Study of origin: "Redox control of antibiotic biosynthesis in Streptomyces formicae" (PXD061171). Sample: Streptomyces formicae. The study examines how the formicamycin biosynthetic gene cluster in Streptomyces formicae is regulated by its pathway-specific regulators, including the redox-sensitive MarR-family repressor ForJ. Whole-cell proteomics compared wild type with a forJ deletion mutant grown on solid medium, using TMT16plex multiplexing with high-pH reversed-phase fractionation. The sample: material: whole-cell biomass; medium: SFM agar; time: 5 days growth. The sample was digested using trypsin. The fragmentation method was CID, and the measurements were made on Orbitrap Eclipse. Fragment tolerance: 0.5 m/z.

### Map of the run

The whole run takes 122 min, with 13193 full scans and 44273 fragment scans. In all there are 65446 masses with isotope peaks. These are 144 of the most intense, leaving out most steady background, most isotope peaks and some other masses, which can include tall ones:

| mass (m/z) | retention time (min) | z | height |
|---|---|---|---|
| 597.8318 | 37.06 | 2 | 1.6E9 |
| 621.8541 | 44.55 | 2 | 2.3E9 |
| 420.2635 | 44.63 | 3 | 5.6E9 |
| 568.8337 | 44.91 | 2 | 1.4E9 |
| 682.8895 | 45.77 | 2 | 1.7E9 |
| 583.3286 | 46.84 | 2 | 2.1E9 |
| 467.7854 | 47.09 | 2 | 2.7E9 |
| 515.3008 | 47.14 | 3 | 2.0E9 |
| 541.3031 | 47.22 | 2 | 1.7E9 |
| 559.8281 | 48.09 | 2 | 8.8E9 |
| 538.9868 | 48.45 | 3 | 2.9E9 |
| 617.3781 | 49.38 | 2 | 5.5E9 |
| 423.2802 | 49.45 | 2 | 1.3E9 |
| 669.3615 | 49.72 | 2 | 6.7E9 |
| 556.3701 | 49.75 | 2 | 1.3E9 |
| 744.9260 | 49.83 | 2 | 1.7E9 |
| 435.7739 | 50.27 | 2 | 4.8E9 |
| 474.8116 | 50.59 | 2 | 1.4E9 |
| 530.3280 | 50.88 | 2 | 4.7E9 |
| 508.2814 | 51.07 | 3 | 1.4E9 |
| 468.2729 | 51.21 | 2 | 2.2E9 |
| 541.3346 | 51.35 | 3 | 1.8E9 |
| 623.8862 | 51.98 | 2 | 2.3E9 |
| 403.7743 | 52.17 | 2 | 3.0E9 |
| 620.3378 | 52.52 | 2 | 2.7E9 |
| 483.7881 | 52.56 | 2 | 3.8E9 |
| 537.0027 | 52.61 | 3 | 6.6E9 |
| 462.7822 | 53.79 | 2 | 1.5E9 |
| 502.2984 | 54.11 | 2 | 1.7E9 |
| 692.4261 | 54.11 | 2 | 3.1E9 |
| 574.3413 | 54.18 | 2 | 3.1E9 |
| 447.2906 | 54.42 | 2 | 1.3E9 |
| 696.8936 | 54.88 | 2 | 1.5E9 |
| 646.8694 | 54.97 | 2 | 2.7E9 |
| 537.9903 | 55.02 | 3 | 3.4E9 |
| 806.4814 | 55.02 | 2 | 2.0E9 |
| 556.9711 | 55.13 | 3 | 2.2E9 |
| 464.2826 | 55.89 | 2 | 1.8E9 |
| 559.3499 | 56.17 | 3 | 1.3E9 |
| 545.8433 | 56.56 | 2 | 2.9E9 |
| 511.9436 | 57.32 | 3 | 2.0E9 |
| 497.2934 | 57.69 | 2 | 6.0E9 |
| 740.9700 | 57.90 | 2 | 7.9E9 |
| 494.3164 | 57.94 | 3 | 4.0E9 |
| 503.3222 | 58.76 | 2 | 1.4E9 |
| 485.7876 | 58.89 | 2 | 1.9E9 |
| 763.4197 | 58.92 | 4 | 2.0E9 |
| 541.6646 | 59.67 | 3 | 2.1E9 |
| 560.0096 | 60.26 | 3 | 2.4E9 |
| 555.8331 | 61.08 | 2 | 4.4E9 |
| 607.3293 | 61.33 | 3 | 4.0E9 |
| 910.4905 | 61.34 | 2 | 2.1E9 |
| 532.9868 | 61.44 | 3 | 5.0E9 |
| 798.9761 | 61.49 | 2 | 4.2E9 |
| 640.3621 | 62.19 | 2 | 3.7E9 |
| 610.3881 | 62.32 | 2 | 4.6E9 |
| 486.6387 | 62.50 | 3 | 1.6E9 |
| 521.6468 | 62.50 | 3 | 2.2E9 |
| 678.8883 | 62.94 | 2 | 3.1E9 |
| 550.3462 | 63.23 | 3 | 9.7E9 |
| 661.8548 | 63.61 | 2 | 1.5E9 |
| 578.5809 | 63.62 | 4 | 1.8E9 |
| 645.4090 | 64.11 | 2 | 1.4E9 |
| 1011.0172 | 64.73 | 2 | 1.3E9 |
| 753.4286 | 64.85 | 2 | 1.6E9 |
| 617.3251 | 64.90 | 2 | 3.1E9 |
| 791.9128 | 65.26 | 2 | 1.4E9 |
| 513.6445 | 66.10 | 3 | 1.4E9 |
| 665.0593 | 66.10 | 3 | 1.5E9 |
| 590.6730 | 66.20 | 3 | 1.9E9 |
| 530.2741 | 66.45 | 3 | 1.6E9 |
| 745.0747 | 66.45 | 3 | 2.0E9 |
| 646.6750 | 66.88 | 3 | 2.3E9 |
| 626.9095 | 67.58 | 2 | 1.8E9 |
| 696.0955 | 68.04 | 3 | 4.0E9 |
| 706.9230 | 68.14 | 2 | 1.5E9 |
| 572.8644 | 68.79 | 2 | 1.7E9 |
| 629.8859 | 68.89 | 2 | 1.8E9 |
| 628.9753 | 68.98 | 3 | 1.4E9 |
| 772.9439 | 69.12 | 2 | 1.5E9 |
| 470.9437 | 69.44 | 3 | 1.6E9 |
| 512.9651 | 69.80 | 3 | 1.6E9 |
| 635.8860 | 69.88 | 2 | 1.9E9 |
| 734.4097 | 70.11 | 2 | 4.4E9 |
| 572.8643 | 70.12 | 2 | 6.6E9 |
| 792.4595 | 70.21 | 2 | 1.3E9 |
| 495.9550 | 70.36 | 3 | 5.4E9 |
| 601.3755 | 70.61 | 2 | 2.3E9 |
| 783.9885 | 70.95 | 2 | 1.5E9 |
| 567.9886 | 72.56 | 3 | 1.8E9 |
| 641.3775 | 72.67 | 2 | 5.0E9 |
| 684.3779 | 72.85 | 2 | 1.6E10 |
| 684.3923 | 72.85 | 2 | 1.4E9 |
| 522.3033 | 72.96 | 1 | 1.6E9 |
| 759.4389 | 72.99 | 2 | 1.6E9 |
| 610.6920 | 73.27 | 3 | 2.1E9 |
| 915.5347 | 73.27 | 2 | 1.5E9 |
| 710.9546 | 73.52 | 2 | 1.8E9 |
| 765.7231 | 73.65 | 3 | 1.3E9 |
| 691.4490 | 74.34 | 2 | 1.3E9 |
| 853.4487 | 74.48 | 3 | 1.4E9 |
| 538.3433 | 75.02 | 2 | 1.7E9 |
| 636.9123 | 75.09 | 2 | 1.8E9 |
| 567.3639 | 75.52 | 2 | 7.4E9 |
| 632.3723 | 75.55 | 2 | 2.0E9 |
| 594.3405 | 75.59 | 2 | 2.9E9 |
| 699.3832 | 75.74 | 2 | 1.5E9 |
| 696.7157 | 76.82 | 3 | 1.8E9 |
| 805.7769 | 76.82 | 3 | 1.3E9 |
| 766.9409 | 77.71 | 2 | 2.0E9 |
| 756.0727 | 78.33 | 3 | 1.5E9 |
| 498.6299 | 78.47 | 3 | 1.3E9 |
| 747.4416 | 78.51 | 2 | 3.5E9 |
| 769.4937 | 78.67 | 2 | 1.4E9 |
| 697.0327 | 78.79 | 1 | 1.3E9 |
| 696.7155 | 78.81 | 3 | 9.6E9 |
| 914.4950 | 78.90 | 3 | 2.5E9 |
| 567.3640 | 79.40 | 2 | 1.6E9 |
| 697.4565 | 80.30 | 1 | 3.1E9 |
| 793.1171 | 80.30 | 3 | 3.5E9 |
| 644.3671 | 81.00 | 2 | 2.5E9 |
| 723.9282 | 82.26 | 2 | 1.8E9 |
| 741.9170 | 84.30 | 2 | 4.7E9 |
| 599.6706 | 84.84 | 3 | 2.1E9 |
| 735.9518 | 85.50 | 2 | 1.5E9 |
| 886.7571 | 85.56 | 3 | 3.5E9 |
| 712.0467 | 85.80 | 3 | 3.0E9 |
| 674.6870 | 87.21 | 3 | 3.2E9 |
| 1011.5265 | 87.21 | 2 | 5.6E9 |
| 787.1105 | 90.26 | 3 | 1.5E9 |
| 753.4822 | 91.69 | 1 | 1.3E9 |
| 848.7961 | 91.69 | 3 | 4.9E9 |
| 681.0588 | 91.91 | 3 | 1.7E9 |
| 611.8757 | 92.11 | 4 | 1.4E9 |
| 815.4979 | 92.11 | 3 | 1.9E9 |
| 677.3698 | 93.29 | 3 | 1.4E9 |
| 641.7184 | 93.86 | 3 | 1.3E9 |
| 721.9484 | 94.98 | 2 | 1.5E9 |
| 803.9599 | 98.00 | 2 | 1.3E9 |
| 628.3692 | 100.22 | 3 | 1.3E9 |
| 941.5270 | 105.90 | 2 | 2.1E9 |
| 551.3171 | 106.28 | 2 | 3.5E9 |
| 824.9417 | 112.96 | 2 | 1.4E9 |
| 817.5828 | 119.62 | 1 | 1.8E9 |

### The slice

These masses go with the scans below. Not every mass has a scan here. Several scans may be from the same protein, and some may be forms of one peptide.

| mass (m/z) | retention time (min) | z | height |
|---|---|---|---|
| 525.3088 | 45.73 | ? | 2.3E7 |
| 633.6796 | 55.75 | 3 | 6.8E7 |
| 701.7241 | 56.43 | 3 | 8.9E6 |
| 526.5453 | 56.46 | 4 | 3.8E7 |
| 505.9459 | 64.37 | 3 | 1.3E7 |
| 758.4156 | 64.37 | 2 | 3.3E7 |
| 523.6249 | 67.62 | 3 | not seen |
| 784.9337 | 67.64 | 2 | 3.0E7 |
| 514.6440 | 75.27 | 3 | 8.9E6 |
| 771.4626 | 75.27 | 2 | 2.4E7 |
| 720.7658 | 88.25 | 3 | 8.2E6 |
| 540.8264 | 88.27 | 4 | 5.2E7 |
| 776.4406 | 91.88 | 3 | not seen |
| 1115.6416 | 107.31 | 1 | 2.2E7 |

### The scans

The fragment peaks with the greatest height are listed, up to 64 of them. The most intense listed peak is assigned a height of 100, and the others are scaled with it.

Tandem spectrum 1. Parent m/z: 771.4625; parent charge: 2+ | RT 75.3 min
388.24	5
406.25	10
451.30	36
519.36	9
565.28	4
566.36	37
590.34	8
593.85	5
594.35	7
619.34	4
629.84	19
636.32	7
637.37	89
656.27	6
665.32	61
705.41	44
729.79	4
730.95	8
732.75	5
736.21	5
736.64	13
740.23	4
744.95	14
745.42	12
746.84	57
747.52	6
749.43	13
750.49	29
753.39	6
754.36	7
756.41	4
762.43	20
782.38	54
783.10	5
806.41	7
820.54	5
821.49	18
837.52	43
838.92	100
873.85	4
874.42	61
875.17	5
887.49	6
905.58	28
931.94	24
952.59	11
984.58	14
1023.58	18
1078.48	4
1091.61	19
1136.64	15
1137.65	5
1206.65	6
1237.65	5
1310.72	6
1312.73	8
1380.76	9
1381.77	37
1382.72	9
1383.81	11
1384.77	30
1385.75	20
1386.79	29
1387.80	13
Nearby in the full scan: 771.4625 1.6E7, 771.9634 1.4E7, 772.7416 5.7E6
Annotation: {"637.37": "y2", "705.41": "b4", "837.52": "y4", "451.30": "y1", "905.58": "b6", "762.43": "parent-H2O^2+", "1091.61": "b7", "1023.58": "y6", "1136.64": "y7", "736.64": "y3", "952.59": "y5", "406.25": "b1", "519.36": "b2", "590.34": "b3", "806.41": "b5", "887.49": "b6-H2O", "1137.65": "y7 13C", "820.54": "y4-NH3", "619.34": "y2-H2O"}
Suggested sequence: (tmtpro)-TIADTVWK(tmtpro) (99%)

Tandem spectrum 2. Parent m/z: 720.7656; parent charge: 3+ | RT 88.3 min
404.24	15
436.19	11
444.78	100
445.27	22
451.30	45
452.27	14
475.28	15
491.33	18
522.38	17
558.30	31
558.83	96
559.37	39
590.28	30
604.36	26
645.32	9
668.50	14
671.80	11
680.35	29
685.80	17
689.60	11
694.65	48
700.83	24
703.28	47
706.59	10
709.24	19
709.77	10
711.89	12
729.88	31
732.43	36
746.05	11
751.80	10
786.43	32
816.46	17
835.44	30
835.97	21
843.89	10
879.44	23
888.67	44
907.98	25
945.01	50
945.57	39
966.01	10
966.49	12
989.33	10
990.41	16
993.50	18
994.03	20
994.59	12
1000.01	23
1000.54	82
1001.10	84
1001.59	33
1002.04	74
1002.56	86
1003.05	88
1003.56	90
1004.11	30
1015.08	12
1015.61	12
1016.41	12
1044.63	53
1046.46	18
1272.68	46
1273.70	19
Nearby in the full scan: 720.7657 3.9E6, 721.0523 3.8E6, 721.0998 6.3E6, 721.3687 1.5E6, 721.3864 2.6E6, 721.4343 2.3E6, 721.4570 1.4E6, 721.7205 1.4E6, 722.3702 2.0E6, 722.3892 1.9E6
Annotation: {"444.78": "y7^2+", "558.83": "y9^2+", "1003.56": "y8", "1044.63": "b7", "945.01": "b14^2+", "1272.68": "b9", "888.67": "b13^2+ or y7", "732.43": "y6", "835.44": "y14^2+", "604.36": "b3", "994.03": "b15^2+", "1273.70": "b9 13C", "491.33": "b2", "816.46": "b5"}
Suggested sequence: (tmtpro)-ADLIVLDLDRPHLLPR (98%)

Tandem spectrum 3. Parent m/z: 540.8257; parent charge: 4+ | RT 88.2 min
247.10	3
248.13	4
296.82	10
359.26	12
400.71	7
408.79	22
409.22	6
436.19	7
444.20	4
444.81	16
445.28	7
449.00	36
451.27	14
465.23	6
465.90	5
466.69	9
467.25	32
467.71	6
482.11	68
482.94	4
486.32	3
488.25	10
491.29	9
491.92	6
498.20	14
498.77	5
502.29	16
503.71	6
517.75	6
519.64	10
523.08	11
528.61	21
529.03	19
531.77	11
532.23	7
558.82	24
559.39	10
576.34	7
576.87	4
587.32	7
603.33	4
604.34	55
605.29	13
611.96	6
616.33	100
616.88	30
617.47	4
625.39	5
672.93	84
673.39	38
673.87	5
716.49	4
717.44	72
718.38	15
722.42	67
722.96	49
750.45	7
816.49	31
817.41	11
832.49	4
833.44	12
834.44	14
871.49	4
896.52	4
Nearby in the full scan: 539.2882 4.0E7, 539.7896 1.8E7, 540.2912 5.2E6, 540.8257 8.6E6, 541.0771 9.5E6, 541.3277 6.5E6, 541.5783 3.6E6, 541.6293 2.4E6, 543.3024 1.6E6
Same neutral mass as scan 2, at another charge and at about the same time. The peaks in common include that scan's b2, b3, b5, y7^2+ and y9^2+.
Annotation: {"616.33": "y10^2+", "672.93": "y11^2+", "717.44": "b4", "482.11": "y12^3+", "722.42": "y12^2+", "604.34": "b3", "449.00": "y11^3+", "816.49": "b5", "558.82": "y9^2+", "502.29": "y8^2+", "444.81": "y7^2+", "718.38": "b4 13C", "498.20": "y4", "605.29": "b3 13C", "817.41": "b5 13C", "491.29": "b2", "576.34": "a3", "871.49": "y7-NH3"}
Suggested sequence: (tmtpro)-ADLIVLDLDRPHLLPR (99%)

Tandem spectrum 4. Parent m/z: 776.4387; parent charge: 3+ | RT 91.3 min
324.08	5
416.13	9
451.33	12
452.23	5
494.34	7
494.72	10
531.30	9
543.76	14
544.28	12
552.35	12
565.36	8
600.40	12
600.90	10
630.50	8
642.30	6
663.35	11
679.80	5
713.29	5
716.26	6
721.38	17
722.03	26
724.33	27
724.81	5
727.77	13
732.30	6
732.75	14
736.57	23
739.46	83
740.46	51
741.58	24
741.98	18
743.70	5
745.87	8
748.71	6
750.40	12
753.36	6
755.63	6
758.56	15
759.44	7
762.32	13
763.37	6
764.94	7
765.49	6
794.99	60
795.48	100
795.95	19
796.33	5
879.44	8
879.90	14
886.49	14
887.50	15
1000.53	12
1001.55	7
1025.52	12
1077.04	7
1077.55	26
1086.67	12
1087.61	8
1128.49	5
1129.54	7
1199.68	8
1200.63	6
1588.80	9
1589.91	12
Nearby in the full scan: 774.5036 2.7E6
Annotation: {"739.46": "y6", "794.99": "b11^2+", "740.46": "y6 13C", "1077.55": "b16^2+", "721.38": "b10^2+ or y6-H2O", "758.56": "b4", "886.49": "y7", "1086.67": "b7", "600.40": "b8^2+", "1000.53": "y8", "416.13": "y3", "531.30": "b2", "1588.80": "b11", "1199.68": "b8", "1087.61": "b7 13C", "630.50": "b3", "1001.55": "y8 13C", "759.44": "b4 13C", "1200.63": "b8 13C", "642.30": "y5", "1128.49": "y9"}
Suggested sequence: (tmtpro)-LIVQNDVLQNFPPEQLR (99%)

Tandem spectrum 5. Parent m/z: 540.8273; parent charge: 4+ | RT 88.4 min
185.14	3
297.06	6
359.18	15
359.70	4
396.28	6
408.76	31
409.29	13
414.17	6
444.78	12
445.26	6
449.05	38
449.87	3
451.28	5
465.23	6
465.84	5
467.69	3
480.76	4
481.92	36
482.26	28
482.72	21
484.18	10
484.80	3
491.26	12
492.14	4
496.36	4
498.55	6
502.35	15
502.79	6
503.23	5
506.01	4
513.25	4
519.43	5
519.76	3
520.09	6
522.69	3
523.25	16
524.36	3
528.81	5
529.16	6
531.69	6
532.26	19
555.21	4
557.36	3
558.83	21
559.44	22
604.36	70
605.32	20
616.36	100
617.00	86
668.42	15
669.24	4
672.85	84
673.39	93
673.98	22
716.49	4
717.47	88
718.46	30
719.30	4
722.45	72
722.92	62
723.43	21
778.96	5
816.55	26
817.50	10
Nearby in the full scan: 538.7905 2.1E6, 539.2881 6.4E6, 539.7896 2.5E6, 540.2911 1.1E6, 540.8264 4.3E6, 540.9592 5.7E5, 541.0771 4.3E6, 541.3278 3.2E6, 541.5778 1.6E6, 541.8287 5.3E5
The same neutral mass as scan 2, in a different charge state and at about the same time. The peaks in common include that scan's b2, b3, b5, y7^2+ and y9^2+.
Annotation: {"616.36": "y10^2+", "717.47": "b4", "672.85": "y11^2+", "722.45": "y12^2+", "604.36": "b3", "449.05": "y11^3+", "718.46": "b4 13C", "482.26": "y12^3+", "816.55": "b5", "558.83": "y9^2+", "605.32": "b3 13C", "502.35": "y8^2+", "444.78": "y7^2+", "491.26": "b2", "817.50": "b5 13C", "778.96": "y13^2+", "492.14": "b2 13C"}
Suggested sequence: (tmtpro)-ADLIVLDLDRPHLLPR (99%)

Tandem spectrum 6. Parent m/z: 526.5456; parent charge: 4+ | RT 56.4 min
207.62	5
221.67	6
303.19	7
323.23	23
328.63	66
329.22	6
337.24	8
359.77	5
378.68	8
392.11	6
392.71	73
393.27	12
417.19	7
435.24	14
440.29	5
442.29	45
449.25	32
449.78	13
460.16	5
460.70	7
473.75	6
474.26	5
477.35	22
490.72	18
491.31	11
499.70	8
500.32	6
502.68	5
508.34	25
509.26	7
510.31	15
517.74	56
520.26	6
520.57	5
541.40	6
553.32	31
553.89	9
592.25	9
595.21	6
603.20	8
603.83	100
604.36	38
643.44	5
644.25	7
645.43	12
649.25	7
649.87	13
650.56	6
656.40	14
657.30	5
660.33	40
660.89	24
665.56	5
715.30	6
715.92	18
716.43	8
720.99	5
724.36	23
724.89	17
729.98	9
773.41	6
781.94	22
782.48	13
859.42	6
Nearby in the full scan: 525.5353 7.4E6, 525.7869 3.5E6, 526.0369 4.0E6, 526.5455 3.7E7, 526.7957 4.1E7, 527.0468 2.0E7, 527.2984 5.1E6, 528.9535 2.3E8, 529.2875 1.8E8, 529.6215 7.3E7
Annotation: {"603.83": "y8^2+", "392.71": "b4^2+", "328.63": "b3^2+", "517.74": "y6^2+", "442.29": "b1", "660.33": "y9^2+", "449.25": "b5^2+", "553.32": "y7^2+", "508.34": "y2", "724.36": "y10^2+", "323.23": "y3^2+", "781.94": "y11^2+", "656.40": "b3", "645.43": "y3", "592.25": "b8^2+", "729.98": "b10^2+", "509.26": "y2 13C", "541.40": "b2", "657.30": "b3 13C"}
Suggested sequence: (tmtpro)-HVDQLTANFQHGK(tmtpro) (99%)

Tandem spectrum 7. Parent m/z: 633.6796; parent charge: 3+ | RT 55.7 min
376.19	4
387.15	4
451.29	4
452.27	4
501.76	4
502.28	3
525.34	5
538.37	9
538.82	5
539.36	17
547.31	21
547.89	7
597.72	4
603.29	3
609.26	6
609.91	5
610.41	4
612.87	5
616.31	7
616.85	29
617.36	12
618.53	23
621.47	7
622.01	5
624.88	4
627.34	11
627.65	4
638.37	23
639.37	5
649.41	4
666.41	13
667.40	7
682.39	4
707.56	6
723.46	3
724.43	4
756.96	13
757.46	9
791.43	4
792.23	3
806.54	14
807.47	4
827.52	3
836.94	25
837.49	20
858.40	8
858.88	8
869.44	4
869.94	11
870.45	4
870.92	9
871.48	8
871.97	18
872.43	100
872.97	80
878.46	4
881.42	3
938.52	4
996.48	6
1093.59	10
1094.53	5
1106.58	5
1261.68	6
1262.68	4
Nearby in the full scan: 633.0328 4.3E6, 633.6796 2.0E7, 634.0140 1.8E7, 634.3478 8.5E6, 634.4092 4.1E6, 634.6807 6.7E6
Annotation: {"872.43": "b14^2+", "836.94": "b13^2+", "638.37": "b3", "547.31": "y10^2+", "539.36": "b2", "806.54": "b5", "756.96": "b12^2+", "1093.59": "y10", "538.37": "y10-H2O^2+", "1261.68": "y12", "996.48": "y9", "639.37": "b3 13C", "1094.53": "y10 13C", "1262.68": "y12 13C", "387.15": "y3", "807.47": "b5 13C", "376.19": "b1", "682.39": "y6"}
Suggested sequence: (tmtpro)-AYVPAPGTRPVVC(cam)AH (99%)

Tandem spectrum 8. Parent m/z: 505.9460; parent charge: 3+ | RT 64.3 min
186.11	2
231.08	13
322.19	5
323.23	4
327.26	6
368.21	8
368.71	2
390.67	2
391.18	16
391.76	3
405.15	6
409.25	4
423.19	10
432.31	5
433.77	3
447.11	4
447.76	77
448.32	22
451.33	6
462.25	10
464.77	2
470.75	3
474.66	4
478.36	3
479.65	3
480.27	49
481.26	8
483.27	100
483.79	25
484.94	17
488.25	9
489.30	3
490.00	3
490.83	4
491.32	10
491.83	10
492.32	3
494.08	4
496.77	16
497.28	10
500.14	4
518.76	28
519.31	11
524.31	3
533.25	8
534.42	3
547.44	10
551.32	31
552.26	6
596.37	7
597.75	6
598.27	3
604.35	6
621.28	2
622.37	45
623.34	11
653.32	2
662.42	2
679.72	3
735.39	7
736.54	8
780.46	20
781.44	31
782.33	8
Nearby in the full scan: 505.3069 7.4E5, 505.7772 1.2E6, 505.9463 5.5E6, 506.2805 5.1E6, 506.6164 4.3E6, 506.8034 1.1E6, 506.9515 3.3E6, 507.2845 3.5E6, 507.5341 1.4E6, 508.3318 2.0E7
Annotation: {"483.27": "b7^2+", "447.76": "b6^2+", "480.27": "y4", "622.37": "y6", "781.44": "b5", "551.32": "y5", "518.76": "b8^2+", "391.18": "b5^2+", "623.34": "y6 13C", "497.28": "a2", "547.44": "b9^2+", "462.25": "y4-H2O", "423.19": "y3", "533.25": "y5-H2O", "368.21": "y7^2+", "481.26": "y4 13C", "782.33": "b5 13C", "735.39": "y7", "596.37": "b3", "552.26": "y5 13C", "322.19": "y2", "432.31": "y8^2+", "534.42": "y5-H2O 13C", "653.32": "b4"}
Suggested sequence: (tmtpro)-GYAGQIAAGTFR (99%)

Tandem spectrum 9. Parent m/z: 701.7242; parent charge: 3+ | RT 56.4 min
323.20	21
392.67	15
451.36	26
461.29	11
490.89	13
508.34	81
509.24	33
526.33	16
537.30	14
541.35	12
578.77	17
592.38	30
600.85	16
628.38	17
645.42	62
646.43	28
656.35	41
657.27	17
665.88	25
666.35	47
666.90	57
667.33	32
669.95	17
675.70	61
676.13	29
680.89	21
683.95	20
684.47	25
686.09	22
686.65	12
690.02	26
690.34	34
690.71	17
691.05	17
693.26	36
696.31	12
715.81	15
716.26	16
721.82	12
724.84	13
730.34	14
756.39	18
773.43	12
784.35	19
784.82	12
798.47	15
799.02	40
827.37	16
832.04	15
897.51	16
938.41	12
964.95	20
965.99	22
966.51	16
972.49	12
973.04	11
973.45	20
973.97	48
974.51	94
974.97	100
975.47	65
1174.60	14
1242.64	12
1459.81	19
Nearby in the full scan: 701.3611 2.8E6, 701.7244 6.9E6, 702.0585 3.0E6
The same neutral mass as scan 6, at another charge and at about the same time. The peaks in common include scan 6's b3, b4^2+, b8^2+, b10^2+, y2, y3, y3^2+ and y10^2+.
Annotation: {"508.34": "y2", "645.42": "y3", "666.35": "b9^2+", "656.35": "b3", "509.24": "y2 13C", "592.38": "b8^2+", "646.43": "y3 13C", "451.36": "y1", "323.20": "y3^2+", "784.35": "b4", "756.39": "y4-NH3 or a4", "657.27": "b3 13C", "628.38": "a3 or y3-NH3", "827.37": "b12^2+", "897.51": "b5", "526.33": "b7-H2O^2+", "392.67": "b4^2+", "798.47": "b11^2+", "730.34": "b10^2+", "490.89": "b6-H2O^2+", "724.84": "y10^2+", "773.43": "y4", "541.35": "b2"}
Suggested sequence: (tmtpro)-HVDQLTANFQHGK(tmtpro) (99%)

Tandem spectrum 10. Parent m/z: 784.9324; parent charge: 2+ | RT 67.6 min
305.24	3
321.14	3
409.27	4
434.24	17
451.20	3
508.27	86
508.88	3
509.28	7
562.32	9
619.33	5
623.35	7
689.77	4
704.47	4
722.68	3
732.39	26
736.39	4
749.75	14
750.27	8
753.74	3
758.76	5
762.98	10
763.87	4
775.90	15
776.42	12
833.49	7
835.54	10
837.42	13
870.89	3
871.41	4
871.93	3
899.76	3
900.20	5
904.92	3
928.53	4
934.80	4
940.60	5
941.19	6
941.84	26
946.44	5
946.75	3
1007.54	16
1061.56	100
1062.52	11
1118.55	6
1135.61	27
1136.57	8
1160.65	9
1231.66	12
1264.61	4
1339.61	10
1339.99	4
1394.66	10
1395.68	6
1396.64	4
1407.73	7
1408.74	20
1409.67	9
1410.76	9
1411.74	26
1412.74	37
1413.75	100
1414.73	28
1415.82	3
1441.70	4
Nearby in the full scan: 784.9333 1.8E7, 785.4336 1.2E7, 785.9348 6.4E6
Annotation: {"1061.56": "b7", "508.27": "y4", "1135.61": "y10", "732.39": "b4", "434.24": "b1", "1007.54": "y9", "775.90": "parent-H2O^2+", "837.42": "y7", "1231.66": "b9", "1062.52": "b7 13C", "1394.66": "b10", "1160.65": "b8", "562.32": "b2", "1136.57": "y10 13C", "623.35": "y5", "833.49": "b5", "1118.55": "y10-NH3", "1395.68": "b10 13C", "619.33": "b3", "946.44": "b6", "409.27": "y3", "928.53": "b6-H2O", "704.47": "a4", "736.39": "y6", "321.14": "y2-NH3"}
Suggested sequence: (tmtpro)-EQGITIDVAYR (99%)

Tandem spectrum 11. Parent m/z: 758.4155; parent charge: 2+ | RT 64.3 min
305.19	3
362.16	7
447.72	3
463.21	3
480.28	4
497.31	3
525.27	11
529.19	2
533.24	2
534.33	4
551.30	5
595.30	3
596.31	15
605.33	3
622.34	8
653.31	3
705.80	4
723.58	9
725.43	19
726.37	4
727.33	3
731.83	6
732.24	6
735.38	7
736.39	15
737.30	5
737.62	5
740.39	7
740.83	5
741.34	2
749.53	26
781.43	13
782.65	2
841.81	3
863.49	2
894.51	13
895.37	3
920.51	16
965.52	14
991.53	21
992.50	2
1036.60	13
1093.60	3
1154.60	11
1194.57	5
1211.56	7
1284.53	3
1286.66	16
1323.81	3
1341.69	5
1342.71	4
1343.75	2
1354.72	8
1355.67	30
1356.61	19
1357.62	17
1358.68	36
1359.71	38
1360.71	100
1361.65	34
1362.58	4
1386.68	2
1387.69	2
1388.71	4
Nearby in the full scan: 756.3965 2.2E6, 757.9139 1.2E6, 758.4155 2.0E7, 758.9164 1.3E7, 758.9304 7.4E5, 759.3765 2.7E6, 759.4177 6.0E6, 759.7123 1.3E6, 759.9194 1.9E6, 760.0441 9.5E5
The same neutral mass as scan 8, in a different charge state and at about the same time. Shared peaks include that scan's b3, b4, b5, y4, y5, y6 and y7.
Annotation: {"749.53": "parent-H2O^2+", "991.53": "y10", "920.51": "y9", "596.31": "b3", "965.52": "b7", "894.51": "b6", "781.43": "b5", "1036.60": "b8", "525.27": "b2", "1154.60": "y11", "622.34": "y6", "362.16": "b1", "735.38": "y7", "1341.69": "b11", "551.30": "y5", "1194.57": "b10", "1342.71": "b11 13C", "534.33": "y5-NH3", "480.28": "y4", "1093.60": "b9", "497.31": "a2", "305.19": "y2-NH3", "1323.81": "b11-H2O", "653.31": "b4", "895.37": "b6 13C", "605.33": "y6-NH3", "463.21": "y4-NH3", "863.49": "y8", "992.50": "y10 13C", "533.24": "y5-H2O"}
Suggested sequence: (tmtpro)-GYAGQIAAGTFR (99%)

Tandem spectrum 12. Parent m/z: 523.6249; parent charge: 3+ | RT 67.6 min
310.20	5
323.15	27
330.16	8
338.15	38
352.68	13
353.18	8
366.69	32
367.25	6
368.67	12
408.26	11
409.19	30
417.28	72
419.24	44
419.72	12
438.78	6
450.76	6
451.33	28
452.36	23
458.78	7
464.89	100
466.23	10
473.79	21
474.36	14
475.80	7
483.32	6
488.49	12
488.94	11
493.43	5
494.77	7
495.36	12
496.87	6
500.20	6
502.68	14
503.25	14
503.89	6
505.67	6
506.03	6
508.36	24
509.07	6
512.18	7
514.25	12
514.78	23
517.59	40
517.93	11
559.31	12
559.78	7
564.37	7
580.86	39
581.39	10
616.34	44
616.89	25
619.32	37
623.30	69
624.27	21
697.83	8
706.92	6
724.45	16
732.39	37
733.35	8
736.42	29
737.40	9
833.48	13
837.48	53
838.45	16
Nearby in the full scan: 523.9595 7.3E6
The same neutral mass as scan 10, at another charge and at about the same time. Recurring here: scan 10's b3, b4, b5, y3, y4, y5, y6 and y7.
Annotation: {"464.89": "b6-H2O^2+", "417.28": "b5^2+", "623.30": "y5", "837.48": "y7", "419.24": "y7^2+", "616.34": "b9^2+", "517.59": "parent-H2O^3+", "580.86": "b8^2+", "338.15": "y2", "732.39": "b4", "619.32": "b3", "409.19": "y3", "736.42": "y6", "508.36": "y4", "624.27": "y5 13C", "473.79": "b6^2+", "838.45": "y7 13C", "833.48": "b5", "368.67": "y6^2+", "408.26": "b5-H2O^2+", "737.40": "y6 13C", "733.35": "b4 13C", "697.83": "b10^2+", "475.80": "y8^2+"}
Suggested sequence: (tmtpro)-EQGITIDVAYR (99%)

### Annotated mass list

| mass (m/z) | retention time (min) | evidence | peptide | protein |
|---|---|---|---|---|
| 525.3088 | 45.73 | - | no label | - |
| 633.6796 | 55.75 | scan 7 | (tmtpro)-AYVPAPGTRPVVC(cam)AH | S-adenosylhomocysteine deaminase, Methylthioadenosine deaminase (A0A291Q4R5) |
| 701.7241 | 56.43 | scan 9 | (tmtpro)-HVDQLTANFQHGK(tmtpro) | Putative tellurium resistance protein (A0A291QML5) |
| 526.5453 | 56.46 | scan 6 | (tmtpro)-HVDQLTANFQHGK(tmtpro) | Putative tellurium resistance protein (A0A291QML5) |
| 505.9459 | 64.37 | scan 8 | (tmtpro)-GYAGQIAAGTFR | sulfate adenylyltransferase (A0A291QHS1) |
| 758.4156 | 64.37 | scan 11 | (tmtpro)-GYAGQIAAGTFR | sulfate adenylyltransferase (A0A291QHS1) |
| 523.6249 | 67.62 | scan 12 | (tmtpro)-EQGITIDVAYR | sulfate adenylyltransferase (A0A291QHS1) |
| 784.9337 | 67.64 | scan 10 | (tmtpro)-EQGITIDVAYR | sulfate adenylyltransferase (A0A291QHS1) |
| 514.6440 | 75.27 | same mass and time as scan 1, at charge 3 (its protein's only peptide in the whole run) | (tmtpro)-TIADTVWK(tmtpro) | Lauroyl (A0A291Q493) (rests on one peptide) |
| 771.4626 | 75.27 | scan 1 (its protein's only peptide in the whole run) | (tmtpro)-TIADTVWK(tmtpro) | Lauroyl (A0A291Q493) (rests on one peptide) |
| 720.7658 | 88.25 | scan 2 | (tmtpro)-ADLIVLDLDRPHLLPR | S-adenosylhomocysteine deaminase, Methylthioadenosine deaminase (A0A291Q4R5) |
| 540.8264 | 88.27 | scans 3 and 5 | (tmtpro)-ADLIVLDLDRPHLLPR | S-adenosylhomocysteine deaminase, Methylthioadenosine deaminase (A0A291Q4R5) |
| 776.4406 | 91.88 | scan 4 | (tmtpro)-LIVQNDVLQNFPPEQLR | Putative tellurium resistance protein (A0A291QML5) |
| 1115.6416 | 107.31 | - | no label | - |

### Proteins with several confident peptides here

- Scans 2, 3, 5 and 7: 2 peptides of S-adenosylhomocysteine deaminase, Methylthioadenosine deaminase (KY5_1475, A0A291Q4R5). These scans cover residues 188-202 and 379-394 of its 451 residues.
- Scans 4, 6 and 9: 2 peptides of Putative tellurium resistance protein (KY5_7943c, A0A291QML5). These scans cover residues 89-105 and 111-123 of its 181 residues.
- Scans 8, 10, 11 and 12: 2 peptides of sulfate adenylyltransferase (KY5_6342c, A0A291QHS1). These scans cover residues 83-93 and 258-269 of its 458 residues.